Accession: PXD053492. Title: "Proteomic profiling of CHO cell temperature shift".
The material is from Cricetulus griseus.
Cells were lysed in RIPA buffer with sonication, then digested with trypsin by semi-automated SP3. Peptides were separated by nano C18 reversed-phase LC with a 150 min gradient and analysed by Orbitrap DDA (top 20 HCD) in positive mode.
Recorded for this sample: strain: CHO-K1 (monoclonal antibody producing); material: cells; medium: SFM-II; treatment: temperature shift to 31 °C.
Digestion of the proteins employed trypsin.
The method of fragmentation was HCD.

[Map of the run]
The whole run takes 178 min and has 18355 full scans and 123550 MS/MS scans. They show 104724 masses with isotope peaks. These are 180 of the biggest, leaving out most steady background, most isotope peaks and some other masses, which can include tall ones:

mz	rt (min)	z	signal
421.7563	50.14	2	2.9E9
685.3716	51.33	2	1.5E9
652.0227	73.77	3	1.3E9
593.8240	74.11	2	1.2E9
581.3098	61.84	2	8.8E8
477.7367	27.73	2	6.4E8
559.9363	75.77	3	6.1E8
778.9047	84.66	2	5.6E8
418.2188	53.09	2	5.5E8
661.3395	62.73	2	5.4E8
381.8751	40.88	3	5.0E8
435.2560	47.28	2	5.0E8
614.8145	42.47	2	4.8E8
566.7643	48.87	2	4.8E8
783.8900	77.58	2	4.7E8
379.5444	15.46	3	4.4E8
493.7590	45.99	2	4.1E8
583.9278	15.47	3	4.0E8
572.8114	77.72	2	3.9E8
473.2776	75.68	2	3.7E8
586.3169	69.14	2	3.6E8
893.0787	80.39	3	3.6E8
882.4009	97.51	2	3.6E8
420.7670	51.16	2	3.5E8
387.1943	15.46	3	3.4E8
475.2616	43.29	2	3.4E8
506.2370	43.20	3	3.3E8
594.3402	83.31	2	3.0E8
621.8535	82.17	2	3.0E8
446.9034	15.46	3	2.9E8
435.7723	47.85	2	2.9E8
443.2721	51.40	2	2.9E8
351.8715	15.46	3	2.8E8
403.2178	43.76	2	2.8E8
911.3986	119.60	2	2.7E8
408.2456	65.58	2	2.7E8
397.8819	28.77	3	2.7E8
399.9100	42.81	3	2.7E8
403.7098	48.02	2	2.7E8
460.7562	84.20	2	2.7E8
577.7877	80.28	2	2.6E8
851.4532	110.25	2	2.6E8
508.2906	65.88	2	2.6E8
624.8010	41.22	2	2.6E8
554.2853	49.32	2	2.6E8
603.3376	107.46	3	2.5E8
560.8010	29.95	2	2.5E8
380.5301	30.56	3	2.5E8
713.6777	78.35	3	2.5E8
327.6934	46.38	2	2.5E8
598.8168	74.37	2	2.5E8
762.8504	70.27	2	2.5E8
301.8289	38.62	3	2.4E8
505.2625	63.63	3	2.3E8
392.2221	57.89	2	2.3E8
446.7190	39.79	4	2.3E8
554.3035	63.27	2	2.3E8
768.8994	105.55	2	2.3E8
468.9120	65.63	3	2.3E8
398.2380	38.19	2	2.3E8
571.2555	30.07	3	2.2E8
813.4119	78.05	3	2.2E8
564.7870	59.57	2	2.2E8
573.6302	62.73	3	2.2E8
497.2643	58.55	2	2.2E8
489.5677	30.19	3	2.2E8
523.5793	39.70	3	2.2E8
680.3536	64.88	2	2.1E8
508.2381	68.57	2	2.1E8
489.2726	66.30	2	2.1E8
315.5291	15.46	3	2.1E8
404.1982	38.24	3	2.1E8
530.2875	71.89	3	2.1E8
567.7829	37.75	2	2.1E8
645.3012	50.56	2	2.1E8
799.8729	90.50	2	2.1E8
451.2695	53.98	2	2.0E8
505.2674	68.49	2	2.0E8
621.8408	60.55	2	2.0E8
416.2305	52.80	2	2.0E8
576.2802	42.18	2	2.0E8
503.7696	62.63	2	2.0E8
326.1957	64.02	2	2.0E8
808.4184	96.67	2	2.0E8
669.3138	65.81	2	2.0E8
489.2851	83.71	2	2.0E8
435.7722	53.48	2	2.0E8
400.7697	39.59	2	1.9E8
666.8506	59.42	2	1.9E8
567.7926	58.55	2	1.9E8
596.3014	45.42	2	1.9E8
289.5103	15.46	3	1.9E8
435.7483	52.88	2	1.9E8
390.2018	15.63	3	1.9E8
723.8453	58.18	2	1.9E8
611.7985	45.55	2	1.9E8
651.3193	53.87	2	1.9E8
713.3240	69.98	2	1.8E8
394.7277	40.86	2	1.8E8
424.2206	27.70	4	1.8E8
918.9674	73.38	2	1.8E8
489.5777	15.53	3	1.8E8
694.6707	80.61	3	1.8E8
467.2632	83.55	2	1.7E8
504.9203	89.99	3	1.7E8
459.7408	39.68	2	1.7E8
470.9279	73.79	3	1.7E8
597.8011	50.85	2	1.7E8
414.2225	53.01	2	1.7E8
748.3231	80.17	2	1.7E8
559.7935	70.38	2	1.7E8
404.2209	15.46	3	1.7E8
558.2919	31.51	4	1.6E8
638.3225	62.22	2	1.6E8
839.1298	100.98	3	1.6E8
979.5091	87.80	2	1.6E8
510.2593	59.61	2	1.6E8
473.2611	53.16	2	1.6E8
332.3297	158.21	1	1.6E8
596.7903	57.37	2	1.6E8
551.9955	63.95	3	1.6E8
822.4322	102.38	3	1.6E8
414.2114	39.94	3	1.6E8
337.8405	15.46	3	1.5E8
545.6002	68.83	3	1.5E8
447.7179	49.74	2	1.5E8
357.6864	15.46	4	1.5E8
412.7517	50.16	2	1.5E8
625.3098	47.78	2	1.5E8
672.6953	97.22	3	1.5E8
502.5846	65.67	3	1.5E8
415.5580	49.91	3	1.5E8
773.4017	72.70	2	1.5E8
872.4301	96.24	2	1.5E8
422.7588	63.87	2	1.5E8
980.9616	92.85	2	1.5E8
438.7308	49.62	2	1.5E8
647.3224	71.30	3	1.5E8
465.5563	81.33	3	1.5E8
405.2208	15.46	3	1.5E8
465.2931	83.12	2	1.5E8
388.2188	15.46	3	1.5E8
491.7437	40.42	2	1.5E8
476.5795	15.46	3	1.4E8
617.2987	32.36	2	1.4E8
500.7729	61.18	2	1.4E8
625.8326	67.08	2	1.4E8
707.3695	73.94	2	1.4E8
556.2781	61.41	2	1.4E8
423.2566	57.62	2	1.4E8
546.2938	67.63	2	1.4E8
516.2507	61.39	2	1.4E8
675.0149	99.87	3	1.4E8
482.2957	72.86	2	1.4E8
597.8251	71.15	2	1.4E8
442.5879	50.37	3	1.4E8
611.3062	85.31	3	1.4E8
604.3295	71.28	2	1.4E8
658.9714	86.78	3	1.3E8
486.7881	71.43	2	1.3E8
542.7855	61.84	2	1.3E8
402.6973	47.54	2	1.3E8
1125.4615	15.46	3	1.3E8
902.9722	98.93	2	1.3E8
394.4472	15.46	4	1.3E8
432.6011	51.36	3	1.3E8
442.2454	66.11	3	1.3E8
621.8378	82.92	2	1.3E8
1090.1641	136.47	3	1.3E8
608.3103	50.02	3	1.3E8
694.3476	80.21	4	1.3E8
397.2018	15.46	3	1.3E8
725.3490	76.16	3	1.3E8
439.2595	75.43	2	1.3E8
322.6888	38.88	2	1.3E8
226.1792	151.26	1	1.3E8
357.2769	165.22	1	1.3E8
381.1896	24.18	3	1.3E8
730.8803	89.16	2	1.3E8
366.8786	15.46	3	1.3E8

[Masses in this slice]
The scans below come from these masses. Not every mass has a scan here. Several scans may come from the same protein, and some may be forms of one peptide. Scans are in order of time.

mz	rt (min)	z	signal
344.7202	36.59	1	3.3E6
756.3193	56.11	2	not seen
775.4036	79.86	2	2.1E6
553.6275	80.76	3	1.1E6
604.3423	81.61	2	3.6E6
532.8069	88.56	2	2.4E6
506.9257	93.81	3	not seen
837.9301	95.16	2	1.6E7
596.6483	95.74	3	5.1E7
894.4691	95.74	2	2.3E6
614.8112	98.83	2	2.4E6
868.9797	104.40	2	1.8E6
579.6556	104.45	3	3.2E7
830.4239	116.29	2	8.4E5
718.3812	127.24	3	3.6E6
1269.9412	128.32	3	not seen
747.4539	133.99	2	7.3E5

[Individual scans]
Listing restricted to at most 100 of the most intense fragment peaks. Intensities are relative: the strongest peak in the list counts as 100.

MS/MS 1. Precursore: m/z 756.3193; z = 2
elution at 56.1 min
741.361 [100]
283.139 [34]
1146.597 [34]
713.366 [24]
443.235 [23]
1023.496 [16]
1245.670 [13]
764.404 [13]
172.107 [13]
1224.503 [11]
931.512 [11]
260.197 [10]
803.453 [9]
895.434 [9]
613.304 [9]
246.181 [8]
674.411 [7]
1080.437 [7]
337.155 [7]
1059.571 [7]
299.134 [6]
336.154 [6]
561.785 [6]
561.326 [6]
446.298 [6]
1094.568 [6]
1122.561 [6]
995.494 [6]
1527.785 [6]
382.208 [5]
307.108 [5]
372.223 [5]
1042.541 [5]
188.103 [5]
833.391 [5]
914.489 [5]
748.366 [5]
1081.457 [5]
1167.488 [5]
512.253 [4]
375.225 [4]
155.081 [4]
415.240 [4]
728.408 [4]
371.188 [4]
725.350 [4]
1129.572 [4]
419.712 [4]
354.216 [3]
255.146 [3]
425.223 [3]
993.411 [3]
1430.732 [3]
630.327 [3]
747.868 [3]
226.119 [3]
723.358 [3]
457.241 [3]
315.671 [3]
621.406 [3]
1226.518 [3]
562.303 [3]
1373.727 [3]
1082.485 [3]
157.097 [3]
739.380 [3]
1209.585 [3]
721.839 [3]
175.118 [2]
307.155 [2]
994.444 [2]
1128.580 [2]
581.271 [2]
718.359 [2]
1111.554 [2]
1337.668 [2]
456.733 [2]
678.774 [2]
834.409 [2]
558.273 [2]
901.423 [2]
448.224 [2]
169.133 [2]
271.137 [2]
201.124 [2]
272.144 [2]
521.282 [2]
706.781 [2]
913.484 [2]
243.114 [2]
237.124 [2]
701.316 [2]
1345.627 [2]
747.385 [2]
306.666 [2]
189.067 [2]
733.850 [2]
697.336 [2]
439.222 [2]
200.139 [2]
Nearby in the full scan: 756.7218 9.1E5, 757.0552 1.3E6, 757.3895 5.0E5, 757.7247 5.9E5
Interpreted peaks:
- 157.10: b2
- 260.20: y2
- 375.23: y3
- 706.78: y13++
- 718.36: y6
- 833.39: y7
- 993.41: y8
- 1080.44: y9
- 1167.49: y10
- 1224.50: y11
Putative peptide: VGMGSSC[+57.0215]DDEVDIK
Conf.: high, 90%
Source protein: Alpha-ketoglutarate-dependent dioxygenase FTO (I79_003729, G3H0R3)

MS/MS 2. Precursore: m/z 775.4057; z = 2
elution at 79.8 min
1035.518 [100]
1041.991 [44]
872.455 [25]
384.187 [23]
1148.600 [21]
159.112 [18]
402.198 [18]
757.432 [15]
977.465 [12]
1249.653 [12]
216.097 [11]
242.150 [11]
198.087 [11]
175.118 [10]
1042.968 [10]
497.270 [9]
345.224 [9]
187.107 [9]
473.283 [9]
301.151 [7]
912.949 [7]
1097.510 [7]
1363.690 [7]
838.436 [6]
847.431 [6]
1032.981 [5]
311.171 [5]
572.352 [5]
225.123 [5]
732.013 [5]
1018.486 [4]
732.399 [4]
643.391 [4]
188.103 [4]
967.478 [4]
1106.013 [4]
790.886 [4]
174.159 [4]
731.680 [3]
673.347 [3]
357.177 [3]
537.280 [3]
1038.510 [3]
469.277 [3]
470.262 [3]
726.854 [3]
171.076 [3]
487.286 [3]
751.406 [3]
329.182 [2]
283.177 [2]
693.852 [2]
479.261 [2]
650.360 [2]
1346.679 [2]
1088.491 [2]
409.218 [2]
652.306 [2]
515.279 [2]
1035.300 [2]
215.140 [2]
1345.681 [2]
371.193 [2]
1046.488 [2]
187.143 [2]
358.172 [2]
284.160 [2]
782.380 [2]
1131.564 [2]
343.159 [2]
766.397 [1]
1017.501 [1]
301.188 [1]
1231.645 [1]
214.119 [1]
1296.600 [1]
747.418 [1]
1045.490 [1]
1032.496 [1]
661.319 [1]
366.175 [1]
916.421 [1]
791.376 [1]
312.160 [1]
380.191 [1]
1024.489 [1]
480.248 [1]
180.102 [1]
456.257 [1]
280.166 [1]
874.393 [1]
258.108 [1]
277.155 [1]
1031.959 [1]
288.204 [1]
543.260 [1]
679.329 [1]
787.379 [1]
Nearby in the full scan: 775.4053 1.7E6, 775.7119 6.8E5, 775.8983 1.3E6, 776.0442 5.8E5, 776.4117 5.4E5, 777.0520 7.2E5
Interpreted peaks:
- 159.11: a2
- 175.12: y1
- 187.11: b2
- 187.14: int. TI-CO
- 188.10: int. NT-CO
- 198.09: int. NT-H2O
- 214.12: int. VN
- 215.14: int. TI
- 216.10: int. NT
- 277.16: int. IY
- 288.20: y2
- 301.15: b3
- 311.17: int. NTI-H2O
- 329.18: int. NTI
- 345.22: y3
- 384.19: b4-H2O
- 402.20: b4
- 456.26: y4-NH3
- 473.28: y4
- 487.29: a5
- 497.27: b5-H2O
- 515.28: b5
- 572.35: y5
- 643.39: y6
- 661.32: b6-NH3
- 673.35: y12-H2O++
- 757.43: y7
- 766.40: precursor-H2O++
- 872.46: y8
- 1017.50: y9-H2O
- 1018.49: y9-NH3
- 1035.52: y9
- 1131.56: y10-NH3
- 1148.60: y10
- 1231.65: y11-H2O
- 1249.65: y11
- 1345.68: y12-H2O
- 1346.68: y12-NH3
- 1363.69: y12
Putative peptide: SVNTIYDNAVQGLR
Conf.: high, 90%
Source protein: Leucine-rich repeat-containing protein 59 (Lrrc59, A0A3L7HDV9)

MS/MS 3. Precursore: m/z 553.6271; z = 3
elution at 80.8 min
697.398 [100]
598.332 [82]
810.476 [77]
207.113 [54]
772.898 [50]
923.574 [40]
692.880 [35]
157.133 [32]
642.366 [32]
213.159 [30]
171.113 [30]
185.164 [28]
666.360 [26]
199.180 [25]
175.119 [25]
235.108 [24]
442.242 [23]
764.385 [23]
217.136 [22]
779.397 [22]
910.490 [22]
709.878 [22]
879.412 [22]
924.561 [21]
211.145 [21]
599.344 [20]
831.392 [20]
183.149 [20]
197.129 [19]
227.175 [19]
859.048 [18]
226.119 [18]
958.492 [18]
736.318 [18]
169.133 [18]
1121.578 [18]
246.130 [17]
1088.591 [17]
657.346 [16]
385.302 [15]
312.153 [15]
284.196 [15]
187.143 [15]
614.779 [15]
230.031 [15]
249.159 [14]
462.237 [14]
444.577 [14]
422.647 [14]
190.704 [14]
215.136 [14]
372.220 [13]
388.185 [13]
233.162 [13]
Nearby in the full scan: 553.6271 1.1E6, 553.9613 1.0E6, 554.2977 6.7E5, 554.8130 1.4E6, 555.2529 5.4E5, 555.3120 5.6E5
Interpreted peaks:
- 207.11: a2
- 235.11: b2
- 284.20: int. GLL
- 442.24: y4
- 598.33: y6
- 697.40: y7
- 736.32: b7
- 831.39: b8-H2O
- 923.57: y9
Putative peptide: FSDTDGLLIVGVHSAK
Conf.: high, 90%
Source protein: NHL repeat-containing protein 2 (Nhlrc2, A0A8C2QI68)

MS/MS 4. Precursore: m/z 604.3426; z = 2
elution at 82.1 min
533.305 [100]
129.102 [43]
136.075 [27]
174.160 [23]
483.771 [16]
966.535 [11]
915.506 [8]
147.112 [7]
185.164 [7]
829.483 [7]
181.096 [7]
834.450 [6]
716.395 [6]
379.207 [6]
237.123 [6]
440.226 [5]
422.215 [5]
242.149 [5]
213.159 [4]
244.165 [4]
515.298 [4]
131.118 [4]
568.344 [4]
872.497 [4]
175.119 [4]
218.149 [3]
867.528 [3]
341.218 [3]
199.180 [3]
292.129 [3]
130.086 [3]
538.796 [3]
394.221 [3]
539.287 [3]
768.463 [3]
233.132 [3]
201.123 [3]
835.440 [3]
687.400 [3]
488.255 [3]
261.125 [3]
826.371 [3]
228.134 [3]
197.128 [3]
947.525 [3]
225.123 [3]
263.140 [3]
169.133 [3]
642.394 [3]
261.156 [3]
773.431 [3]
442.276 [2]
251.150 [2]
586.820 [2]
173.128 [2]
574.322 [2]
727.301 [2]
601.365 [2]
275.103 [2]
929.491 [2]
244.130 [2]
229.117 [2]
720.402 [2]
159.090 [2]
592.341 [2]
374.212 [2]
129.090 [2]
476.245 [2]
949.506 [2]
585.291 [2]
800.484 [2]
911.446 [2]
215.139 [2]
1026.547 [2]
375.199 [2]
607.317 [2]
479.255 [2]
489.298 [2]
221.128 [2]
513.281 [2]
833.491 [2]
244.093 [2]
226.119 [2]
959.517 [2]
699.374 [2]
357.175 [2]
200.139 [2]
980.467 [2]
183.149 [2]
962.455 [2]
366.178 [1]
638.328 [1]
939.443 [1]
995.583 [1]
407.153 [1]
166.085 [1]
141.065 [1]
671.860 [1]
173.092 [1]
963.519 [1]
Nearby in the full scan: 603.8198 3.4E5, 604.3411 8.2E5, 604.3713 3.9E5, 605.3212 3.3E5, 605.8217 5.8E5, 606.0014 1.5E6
Interpreted peaks:
- 129.10: y1-H2O
- 130.09: y1-NH3
- 147.11: y1
- 225.12: b2-NH3
- 242.15: b2
- 244.13: y2-NH3
- 261.16: y2
- 375.20: y3
- 379.21: b3
- 483.77: y8++
- 538.80: y9-H2O++
- 539.29: y9-NH3++
- 601.37: y5
- 607.32: b5
- 699.37: y6-NH3
- 716.40: y6
- 720.40: b6
- 829.48: y7
- 833.49: b7
- 947.53: b8
- 949.51: y8-NH3
- 966.54: y8
Putative peptide: LQHLDLLNNK
Conf.: very high, 99%
Source protein: Leucine-rich repeat-containing protein 59 (Lrrc59, A0A3L7HDV9)

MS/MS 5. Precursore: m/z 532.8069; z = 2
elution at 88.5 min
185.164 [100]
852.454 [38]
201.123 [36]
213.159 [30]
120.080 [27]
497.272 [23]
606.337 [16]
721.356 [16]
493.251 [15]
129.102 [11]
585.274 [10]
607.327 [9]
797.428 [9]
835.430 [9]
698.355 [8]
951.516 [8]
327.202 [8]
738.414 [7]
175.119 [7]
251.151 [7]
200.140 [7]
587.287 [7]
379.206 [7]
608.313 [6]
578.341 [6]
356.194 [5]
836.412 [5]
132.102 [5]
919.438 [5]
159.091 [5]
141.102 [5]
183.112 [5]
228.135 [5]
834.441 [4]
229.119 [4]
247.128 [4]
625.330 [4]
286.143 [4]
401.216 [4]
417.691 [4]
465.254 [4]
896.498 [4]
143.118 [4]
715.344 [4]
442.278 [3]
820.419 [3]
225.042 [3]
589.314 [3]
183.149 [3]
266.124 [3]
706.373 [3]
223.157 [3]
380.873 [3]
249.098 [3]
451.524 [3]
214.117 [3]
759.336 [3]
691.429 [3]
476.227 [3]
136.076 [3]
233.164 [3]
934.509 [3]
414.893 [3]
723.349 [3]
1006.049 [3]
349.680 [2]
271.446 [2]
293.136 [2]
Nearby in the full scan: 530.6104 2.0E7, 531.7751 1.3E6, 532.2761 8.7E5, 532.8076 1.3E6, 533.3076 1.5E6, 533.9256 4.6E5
Interpreted peaks:
- 132.10: y1
- 185.16: a2
- 200.14: int. NL-CO
- 213.16: b2
- 214.12: int. VN
- 223.16: int. HL-CO
- 228.14: int. NL
- 229.12: y2-H2O
- 247.13: y2
- 251.15: int. HL
- 266.12: int. QH
- 327.20: b3
- 356.19: int. NLQ
- 379.21: int. LQH
- 493.25: int. NLQH
- 497.27: y4
- 625.33: y5
- 738.41: y6
- 834.44: y7-H2O
- 835.43: y7-NH3
- 852.45: y7
- 951.52: y8
Putative peptide: LVNLQHLDL
Conf.: very high, 99%
Source protein: Leucine-rich repeat-containing protein 59 (Lrrc59, A0A3L7HDV9)

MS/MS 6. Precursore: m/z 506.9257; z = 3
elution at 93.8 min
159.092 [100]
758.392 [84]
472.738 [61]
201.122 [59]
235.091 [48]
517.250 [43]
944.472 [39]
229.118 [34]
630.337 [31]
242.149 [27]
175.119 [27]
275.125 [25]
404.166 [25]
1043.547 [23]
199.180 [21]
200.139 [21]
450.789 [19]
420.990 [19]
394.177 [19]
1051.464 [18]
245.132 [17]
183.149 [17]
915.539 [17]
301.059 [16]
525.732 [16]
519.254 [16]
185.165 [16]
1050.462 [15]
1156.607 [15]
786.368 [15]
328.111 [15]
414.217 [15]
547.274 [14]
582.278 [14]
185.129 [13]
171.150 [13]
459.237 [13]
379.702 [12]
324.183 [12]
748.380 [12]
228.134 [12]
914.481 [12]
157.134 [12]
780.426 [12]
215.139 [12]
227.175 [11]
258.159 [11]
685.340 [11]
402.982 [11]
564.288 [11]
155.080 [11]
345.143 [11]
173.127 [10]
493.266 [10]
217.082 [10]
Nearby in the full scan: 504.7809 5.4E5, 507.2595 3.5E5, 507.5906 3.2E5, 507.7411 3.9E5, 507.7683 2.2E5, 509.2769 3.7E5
Interpreted peaks:
- 159.09: imm(W)
- 199.18: int. IL-CO
- 217.08: y2-H2O
- 227.18: int. IL
- 235.09: y2
- 242.15: int. LQ
- 275.13: b2
- 345.14: y3-H2O
- 379.70: b6++
- 404.17: b3
- 472.74: b7++
- 517.25: b4
- 630.34: b5
- 758.39: b6
- 944.47: b7
- 1043.55: b8
Putative peptide: HHEILQWVLQTD
Conf.: very high, 99%
Source protein: Leucine-rich repeat-containing protein 59 (Lrrc59, A0A3L7HDV9)

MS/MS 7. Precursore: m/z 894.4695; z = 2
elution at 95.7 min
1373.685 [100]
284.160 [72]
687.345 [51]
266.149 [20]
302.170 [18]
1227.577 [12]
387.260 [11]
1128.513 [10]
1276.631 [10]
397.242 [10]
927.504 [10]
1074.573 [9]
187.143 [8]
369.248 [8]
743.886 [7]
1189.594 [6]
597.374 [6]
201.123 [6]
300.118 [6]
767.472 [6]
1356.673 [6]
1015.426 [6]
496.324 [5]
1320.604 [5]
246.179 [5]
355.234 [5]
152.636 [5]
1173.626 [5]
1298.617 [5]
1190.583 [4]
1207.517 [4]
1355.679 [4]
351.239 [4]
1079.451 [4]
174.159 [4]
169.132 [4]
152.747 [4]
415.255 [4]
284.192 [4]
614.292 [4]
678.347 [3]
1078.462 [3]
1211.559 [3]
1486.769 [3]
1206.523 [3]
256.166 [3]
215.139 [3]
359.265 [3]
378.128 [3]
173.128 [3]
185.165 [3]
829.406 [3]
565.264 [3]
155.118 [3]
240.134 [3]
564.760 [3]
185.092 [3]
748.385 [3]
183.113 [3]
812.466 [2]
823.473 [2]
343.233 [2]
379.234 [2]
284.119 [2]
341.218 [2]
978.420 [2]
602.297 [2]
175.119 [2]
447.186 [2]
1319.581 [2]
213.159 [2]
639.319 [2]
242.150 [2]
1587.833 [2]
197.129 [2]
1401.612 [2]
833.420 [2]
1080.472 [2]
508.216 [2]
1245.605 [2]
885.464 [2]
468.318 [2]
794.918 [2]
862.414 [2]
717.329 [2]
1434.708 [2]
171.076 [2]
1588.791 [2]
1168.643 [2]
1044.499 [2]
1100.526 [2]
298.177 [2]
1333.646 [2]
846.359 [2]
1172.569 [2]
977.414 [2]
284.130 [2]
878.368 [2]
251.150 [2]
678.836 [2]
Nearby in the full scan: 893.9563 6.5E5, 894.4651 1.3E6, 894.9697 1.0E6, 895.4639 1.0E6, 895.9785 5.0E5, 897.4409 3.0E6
Interpreted peaks:
- 173.13: a2
- 183.11: b2-H2O
- 185.09: int. PS
- 187.14: int. TL-CO
- 197.13: int. TL-H2O
- 201.12: b2
- 215.14: int. TL
- 246.18: y2
- 251.15: int. HL
- 284.16: b3-H2O
- 298.18: int. LPS
- 300.12: int. PSD
- 302.17: b3
- 359.27: y3
- 387.26: a4
- 397.24: b4-H2O
- 415.26: b4
- 447.19: int. PSDF
- 496.32: y4
- 597.37: y5
- 678.35: y12-H2O++
- 678.84: y12-NH3++
- 687.35: y12++
- 743.89: y13++
- 767.47: y7
- 829.41: y15-NH3++
- 885.46: precursor-H2O++
- 927.50: y8
- 1074.57: y9
- 1172.57: y10-NH3
- 1189.59: y10
- 1276.63: y11
- 1355.68: y12-H2O
- 1356.67: y12-NH3
- 1373.69: y12
- 1486.77: y13
- 1587.83: y14
Putative peptide: LSTLPSDFC[+57.0215]GLTHLVK
Conf.: very high, 99%
Source protein: Leucine-rich repeat-containing protein 59 (Lrrc59, A0A3L7HDV9)
Probably co-isolated: VIAALLQTMEDQGNQR, charge 2, m/z 893.96; its peaks: y1 175.12, b2 213.16, b4 355.23, b5 468.32, y5 602.30, y6 717.33, y8 977.41, y9 1078.46

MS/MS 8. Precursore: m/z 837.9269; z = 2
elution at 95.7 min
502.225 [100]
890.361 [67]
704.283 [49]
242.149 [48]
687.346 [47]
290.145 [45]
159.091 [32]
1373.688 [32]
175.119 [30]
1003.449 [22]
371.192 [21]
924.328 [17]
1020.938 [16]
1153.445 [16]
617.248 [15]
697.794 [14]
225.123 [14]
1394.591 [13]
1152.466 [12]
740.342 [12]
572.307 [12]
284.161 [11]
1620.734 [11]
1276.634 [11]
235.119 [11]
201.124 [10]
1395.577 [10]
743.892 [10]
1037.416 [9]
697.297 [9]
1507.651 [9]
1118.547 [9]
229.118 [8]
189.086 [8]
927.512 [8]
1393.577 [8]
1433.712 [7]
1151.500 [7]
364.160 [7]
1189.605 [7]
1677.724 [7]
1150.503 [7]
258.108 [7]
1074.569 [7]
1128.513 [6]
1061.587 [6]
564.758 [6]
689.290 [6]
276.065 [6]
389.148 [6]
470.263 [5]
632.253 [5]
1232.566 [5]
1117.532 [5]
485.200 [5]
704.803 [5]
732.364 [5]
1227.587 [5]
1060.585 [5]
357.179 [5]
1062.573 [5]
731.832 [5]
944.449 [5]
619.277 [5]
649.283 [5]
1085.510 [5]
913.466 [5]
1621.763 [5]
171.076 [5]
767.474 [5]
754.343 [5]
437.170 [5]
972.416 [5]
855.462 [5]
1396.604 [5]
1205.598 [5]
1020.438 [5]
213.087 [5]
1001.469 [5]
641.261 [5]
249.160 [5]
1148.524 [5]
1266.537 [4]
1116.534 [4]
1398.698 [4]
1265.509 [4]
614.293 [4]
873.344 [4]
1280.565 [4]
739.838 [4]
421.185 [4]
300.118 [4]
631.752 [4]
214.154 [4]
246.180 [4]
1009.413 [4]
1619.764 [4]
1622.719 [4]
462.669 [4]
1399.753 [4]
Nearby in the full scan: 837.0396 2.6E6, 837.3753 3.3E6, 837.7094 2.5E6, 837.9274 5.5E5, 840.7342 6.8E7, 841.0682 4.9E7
Against scan 7, the neutral mass is about 113.09 Da lighter. Recurring here: that scan's y7, y8, y9, y10, y11, y12, y12++ and y13++. Moved by the same mass: that scan's b3 to 189.09 (b2 here).
Interpreted peaks:
- 171.08: b2-H2O
- 189.09: b2
- 246.18: y2
- 284.16: b3-H2O
- 300.12: int. PSD
- 687.35: y12++
- 743.89: y13++
- 767.47: y7
- 890.36: b8-H2O
- 927.51: y8
- 1074.57: y9
- 1189.61: y10
- 1276.63: y11
- 1373.69: y12
Putative peptide: STLPSDFC[+57.0215]GLTHLVK
Conf.: very high, 99%
Source protein: Leucine-rich repeat-containing protein 59 (Lrrc59, A0A3L7HDV9)

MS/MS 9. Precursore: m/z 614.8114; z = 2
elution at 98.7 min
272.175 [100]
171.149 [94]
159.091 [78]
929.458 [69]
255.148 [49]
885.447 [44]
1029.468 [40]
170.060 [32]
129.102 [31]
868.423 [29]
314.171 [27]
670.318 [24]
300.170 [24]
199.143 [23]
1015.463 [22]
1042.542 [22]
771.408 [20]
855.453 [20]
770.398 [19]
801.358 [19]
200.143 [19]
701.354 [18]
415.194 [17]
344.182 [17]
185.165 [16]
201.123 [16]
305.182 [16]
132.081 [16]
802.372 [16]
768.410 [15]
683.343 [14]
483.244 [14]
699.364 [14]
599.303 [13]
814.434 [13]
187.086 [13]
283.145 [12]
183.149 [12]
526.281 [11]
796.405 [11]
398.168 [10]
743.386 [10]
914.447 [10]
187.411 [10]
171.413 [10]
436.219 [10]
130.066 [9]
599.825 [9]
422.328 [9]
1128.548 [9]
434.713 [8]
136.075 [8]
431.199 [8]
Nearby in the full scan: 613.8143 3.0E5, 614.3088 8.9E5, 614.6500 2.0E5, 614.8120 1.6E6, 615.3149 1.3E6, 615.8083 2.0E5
Interpreted peaks:
- 159.09: imm(W)
- 272.18: a2
- 300.17: b2
- 344.18: y3
- 415.19: b3
- 434.71: b7-NH3++
- 483.24: b8-NH3++
- 683.34: y6-H2O
- 701.35: y6
- 771.41: b6
- 814.43: y7
- 868.42: b7-NH3
- 885.45: b7
- 929.46: y8
- 1042.54: y9
Putative peptide: WLDLKDNPLD
Conf.: very high, 99%
Source protein: Leucine-rich repeat-containing protein 59 (Lrrc59, A0A3L7HDV9)

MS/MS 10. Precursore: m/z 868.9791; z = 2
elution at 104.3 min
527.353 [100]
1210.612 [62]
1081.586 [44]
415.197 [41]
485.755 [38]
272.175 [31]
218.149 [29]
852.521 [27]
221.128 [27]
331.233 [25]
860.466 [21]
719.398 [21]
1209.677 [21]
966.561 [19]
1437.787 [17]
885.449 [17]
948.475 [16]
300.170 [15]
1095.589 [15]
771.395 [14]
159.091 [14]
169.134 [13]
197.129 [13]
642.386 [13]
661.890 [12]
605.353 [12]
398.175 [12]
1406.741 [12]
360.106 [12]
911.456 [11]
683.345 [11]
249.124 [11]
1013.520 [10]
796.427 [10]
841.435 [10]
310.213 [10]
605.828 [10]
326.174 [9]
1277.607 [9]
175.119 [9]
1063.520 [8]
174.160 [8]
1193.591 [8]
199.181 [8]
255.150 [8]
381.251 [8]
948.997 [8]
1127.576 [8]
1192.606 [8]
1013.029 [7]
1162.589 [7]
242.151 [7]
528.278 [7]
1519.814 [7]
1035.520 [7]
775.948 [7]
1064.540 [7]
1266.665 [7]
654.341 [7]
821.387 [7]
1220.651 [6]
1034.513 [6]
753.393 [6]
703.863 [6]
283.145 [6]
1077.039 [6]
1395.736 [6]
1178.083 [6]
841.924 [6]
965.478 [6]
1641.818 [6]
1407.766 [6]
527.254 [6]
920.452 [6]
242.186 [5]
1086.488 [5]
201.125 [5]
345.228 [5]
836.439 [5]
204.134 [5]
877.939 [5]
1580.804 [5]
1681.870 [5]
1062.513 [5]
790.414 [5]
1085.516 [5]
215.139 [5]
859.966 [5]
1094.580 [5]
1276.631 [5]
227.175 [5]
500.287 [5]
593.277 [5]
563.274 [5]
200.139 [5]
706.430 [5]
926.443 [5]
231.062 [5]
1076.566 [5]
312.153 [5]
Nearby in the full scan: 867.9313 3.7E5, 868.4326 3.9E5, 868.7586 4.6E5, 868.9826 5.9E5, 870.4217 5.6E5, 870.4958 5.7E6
Relative to scan 9, this peptide measures about 508.34 Da heavier. The peaks in common include scan 9's b2, b3, b6 and b7. Shifted by that mass: that scan's y3 to 852.52 (y8 here), y6 to 1209.68 (y11 here), y8 to 1437.79 (y13 here).
Interpreted peaks:
- 159.09: imm(W)
- 169.13: int. PV-CO
- 197.13: int. PV
- 200.14: y2-H2O
- 201.13: y2-NH3
- 218.15: y2
- 242.19: int. LK
- 272.18: a2
- 300.17: b2
- 310.21: int. PVL
- 312.15: int. DPV
- 331.23: y3
- 381.25: int. PVLA
- 415.20: b3
- 500.29: a4
- 527.35: y5
- 528.28: b4
- 605.35: y11++
- 642.39: y6
- 654.34: b11++
- 661.89: y12++
- 703.86: b12++
- 719.40: y13++
- 753.39: b6-H2O
- 771.40: b6
- 775.95: y14++
- 852.52: y8
- 859.97: precursor-H2O++
- 860.47: precursor-NH3++
- 885.45: b7
- 965.48: b8-NH3
- 966.56: y9
- 1081.59: y10
- 1095.59: b9
- 1192.61: b10-H2O
- 1193.59: b10-NH3
- 1209.68: y11
- 1210.61: b10
- 1406.74: b12
- 1437.79: y13
- 1519.81: b13
Putative peptide: WLDLKDNPLDPVLAK
Conf.: very high, 99%
Source protein: Leucine-rich repeat-containing protein 59 (Lrrc59, A0A3L7HDV9)

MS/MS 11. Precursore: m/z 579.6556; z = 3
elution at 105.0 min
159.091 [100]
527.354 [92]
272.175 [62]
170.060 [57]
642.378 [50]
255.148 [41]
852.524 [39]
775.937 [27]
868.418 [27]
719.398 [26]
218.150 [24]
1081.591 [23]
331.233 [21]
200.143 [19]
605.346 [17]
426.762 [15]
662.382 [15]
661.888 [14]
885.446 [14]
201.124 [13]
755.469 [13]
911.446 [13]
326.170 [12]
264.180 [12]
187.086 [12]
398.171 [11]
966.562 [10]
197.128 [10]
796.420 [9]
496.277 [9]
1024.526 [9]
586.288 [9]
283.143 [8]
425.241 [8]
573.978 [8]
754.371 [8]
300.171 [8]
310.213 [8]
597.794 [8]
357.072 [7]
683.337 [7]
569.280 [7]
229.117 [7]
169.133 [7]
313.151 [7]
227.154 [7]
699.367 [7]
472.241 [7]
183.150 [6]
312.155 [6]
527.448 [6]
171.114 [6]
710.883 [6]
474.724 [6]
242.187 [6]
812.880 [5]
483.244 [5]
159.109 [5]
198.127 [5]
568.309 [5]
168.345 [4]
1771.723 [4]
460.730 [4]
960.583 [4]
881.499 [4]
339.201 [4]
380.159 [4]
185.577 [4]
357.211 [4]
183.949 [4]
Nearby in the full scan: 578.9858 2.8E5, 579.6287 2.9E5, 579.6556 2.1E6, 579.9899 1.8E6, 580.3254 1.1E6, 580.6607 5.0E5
Same neutral mass as scan 10, in a different charge state. Recurring here: that scan's y6, y8, y9, y10, y11++, y12++, y13++ and y14++.
Interpreted peaks:
- 159.09: imm(W)
- 169.13: int. PV-CO
- 197.13: int. PV
- 201.12: y2-NH3
- 218.15: y2
- 229.12: int. LD
- 242.19: int. LK
- 264.18: y5++
- 272.18: a2
- 300.17: b2
- 310.21: int. PVL
- 312.16: int. DPV
- 326.17: int. PLD
- 331.23: y3
- 357.21: int. DLK
- 425.24: int. LDPV
- 426.76: y8++
- 472.24: int. DLKD
- 483.24: b8-NH3++
- 527.35: y5
- 573.98: precursor-NH3+++
- 605.35: y11++
- 642.38: y6
- 661.89: y12++
- 710.88: y13-NH3++
- 719.40: y13++
- 754.37: b6-NH3
- 755.47: y7
- 775.94: y14++
- 852.52: y8
- 868.42: b7-NH3
- 885.45: b7
- 966.56: y9
- 1081.59: y10
Putative peptide: WLDLKDNPLDPVLAK
Conf.: very high, 99%
Source protein: Leucine-rich repeat-containing protein 59 (Lrrc59, A0A3L7HDV9)

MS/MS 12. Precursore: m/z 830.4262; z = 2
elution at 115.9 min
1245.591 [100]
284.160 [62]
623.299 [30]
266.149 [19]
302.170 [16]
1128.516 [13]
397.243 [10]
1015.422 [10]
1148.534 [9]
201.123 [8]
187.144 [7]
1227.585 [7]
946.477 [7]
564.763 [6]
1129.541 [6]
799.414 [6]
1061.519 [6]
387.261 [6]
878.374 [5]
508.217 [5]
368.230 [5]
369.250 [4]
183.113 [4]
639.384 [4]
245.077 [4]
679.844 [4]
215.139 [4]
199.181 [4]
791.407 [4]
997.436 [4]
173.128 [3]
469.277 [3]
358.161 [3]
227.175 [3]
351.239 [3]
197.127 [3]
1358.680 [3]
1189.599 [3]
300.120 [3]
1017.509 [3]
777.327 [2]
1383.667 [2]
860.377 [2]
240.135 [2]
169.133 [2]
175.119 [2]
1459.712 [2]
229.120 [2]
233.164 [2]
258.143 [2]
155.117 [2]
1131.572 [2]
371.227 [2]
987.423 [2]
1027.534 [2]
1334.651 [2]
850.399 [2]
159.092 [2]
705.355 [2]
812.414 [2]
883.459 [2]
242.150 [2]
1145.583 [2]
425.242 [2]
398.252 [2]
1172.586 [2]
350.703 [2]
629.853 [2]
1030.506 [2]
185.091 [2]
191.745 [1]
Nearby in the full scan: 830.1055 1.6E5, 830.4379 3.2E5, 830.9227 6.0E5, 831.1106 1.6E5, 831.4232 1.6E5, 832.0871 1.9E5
Against scan 7, the neutral mass is about 128.09 Da lighter. The peaks in common include that scan's b2 and b3. Shifted by that mass: scan 7's y4 to 368.23 (y3 here), y5 to 469.28 (y4 here), y7 to 639.38 (y6 here), y8 to 799.41 (y7 here), y9 to 946.48 (y8 here).
Interpreted peaks:
- 173.13: a2
- 183.11: b2-H2O
- 185.09: int. PS
- 187.14: int. TL-CO
- 197.13: int. TL-H2O
- 201.12: b2
- 215.14: int. TL
- 284.16: b3-H2O
- 300.12: int. PSD
- 302.17: b3
- 368.23: y3
- 397.24: b4-H2O
- 469.28: y4
- 623.30: y11++
- 639.38: y6
- 679.84: y12++
- 799.41: y7
- 946.48: y8
- 1061.52: y9
- 1148.53: y10
- 1227.59: y11-H2O
- 1245.59: y11
- 1358.68: y12
- 1459.71: y13
Putative peptide: LSTLPSDFC[+57.0215]GLTHLV
Conf.: very high, 99%
Source protein: Leucine-rich repeat-containing protein 59 (Lrrc59, A0A3L7HDV9)

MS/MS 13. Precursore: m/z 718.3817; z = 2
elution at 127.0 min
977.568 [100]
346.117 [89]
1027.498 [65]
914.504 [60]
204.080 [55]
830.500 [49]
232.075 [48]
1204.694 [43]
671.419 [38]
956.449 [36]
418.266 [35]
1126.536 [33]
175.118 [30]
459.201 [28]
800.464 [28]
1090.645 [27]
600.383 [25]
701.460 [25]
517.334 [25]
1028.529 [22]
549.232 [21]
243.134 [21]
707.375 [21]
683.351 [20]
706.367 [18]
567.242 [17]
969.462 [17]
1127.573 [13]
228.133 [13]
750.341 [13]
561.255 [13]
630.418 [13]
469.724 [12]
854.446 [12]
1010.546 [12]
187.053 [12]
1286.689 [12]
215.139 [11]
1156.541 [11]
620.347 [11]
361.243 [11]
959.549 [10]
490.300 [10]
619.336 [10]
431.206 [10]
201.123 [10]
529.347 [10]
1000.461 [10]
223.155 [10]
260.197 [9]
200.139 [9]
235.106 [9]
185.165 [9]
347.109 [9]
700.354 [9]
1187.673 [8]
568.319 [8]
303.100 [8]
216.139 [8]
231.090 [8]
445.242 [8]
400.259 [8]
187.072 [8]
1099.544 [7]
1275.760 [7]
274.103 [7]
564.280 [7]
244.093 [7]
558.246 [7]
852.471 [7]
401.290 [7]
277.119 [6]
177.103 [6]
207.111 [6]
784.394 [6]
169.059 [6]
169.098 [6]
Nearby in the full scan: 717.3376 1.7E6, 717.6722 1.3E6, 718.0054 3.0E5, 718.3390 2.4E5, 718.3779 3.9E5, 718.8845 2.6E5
Interpreted peaks:
- 200.14: int. NL-CO
- 204.08: a2
- 215.14: int. TL
- 228.13: int. NL
- 232.08: b2
- 260.20: y2
- 277.12: int. FE
- 346.12: b3
- 361.24: y3
- 400.26: y4-H2O
- 418.27: y4
- 431.21: a4
- 459.20: b4
- 517.33: y5
- 630.42: y6
- 701.46: y7
- 830.50: y8
- 959.55: y9-H2O
- 977.57: y9
- 1090.65: y10
- 1187.67: y11-NH3
- 1204.69: y11
Putative peptide: C[+57.0215]ANLFEALVGTLK
Conf.: very high, 99%
Source protein: Costars family protein ABRACL (I79_001970, G3GW53)
Probably co-isolated: HILGFDTGDAVLNEAAQILR, charge 3, m/z 718.38; its peaks: y1 175.12, y3 401.29, y4 529.35, y5 600.38, y6 671.42, b6 683.35, b7 784.39, y7 800.46, y8 914.50, b9 956.45

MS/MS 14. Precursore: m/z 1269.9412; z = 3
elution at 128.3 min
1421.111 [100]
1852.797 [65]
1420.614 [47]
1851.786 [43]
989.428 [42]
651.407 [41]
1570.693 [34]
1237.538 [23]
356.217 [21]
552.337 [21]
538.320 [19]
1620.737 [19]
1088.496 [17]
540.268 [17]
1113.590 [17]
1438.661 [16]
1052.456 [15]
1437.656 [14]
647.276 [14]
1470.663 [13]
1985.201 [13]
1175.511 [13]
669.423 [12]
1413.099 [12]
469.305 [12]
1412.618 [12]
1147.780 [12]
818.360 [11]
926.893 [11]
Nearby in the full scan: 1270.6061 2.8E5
Interpreted peaks:
- 356.22: b3
- 469.31: b4
- 540.27: y4
- 552.34: b5-H2O
- 647.28: int. PPHEAD
- 651.41: b6-H2O
- 669.42: b6
- 818.36: y6
- 1052.46: y8
- 1237.54: y10
- 1420.61: y25++
- 1421.11: y25++ M+1
- 1437.66: y12
- 1438.66: y12 M+1
- 1851.79: y16
- 1852.80: y16 M+1
Putative peptide: ELILTVLSVPPHEADNLDPSDDSLGQSFYDYTEK
Conf.: high, 90%
Source protein: Sorting nexin-27 (Snx27, A0A2Z6LI68)

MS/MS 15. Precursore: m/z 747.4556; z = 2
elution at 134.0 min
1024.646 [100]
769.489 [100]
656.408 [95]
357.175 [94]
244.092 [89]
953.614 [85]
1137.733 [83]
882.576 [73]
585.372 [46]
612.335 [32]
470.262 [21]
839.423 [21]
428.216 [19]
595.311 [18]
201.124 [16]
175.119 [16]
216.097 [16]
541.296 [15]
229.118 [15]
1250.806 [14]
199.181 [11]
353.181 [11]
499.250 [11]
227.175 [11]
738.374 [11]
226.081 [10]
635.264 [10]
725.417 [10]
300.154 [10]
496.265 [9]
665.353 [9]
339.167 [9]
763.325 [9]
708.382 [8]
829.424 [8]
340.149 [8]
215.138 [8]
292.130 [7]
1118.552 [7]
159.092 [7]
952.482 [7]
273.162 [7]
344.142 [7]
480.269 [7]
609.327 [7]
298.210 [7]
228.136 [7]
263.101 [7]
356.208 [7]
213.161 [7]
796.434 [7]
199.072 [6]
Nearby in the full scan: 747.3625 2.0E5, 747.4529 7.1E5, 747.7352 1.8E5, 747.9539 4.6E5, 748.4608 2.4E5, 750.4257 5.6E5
Interpreted peaks:
- 175.12: y1
- 199.18: int. IL-CO
- 201.12: int. TV
- 215.14: int. LT
- 216.10: a2
- 226.08: b2-H2O
- 227.18: int. IL
- 244.09: b2
- 298.21: int. ILA
- 339.17: b3-H2O
- 340.15: b3-NH3
- 357.18: b3
- 470.26: b4
- 541.30: b5
- 585.37: y5
- 595.31: b6-NH3
- 612.34: b6
- 656.41: y6
- 708.38: b7-NH3
- 725.42: b7
- 769.49: y7
- 882.58: y8
- 953.61: y9
- 1024.65: y10
- 1137.73: y11
- 1250.81: y12
Putative peptide: NEILAAILAPLTVR
Conf.: very high, 99%
Source protein: Alpha-ketoglutarate-dependent dioxygenase FTO (I79_003729, G3H0R3)

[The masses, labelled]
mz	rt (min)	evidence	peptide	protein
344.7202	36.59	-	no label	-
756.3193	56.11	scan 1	VGMGSSC[+57.0215]DDEVDIK	Alpha-ketoglutarate-dependent dioxygenase FTO (G3H0R3)
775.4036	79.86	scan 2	SVNTIYDNAVQGLR	Lrrc59
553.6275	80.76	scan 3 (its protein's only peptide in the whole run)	FSDTDGLLIVGVHSAK	Nhlrc2 (rests on one peptide)
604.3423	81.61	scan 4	LQHLDLLNNK	Lrrc59
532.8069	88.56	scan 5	LVNLQHLDL	Lrrc59
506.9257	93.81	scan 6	HHEILQWVLQTD	Lrrc59
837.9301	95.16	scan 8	STLPSDFC[+57.0215]GLTHLVK	Lrrc59
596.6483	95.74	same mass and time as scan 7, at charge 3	LSTLPSDFC[+57.0215]GLTHLVK	Lrrc59
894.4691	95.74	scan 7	LSTLPSDFC[+57.0215]GLTHLVK	Lrrc59
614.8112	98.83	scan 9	WLDLKDNPLD	Lrrc59
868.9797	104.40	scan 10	WLDLKDNPLDPVLAK	Lrrc59
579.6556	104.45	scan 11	WLDLKDNPLDPVLAK	Lrrc59
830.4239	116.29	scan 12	LSTLPSDFC[+57.0215]GLTHLV	Lrrc59
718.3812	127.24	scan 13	C[+57.0215]ANLFEALVGTLK	Costars family protein ABRACL (G3GW53)
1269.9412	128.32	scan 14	ELILTVLSVPPHEADNLDPSDDSLGQSFYDYTEK	Snx27
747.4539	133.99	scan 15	NEILAAILAPLTVR	Alpha-ketoglutarate-dependent dioxygenase FTO (G3H0R3)

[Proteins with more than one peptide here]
- Scans 1 and 15: 2 peptides of Alpha-ketoglutarate-dependent dioxygenase FTO (I79_003729, G3H0R3). These scans cover residues 178-191 and 429-442 of its 502 residues.
- Scans 2, 4, 5, 6, 7, 8, 9, 10, 11 and 12: 9 peptides of Leucine-rich repeat-containing protein 59 (Lrrc59, A0A3L7HDV9). These scans cover residues 51-66, 84-96, 112-126 and 279-304 of its 307 residues.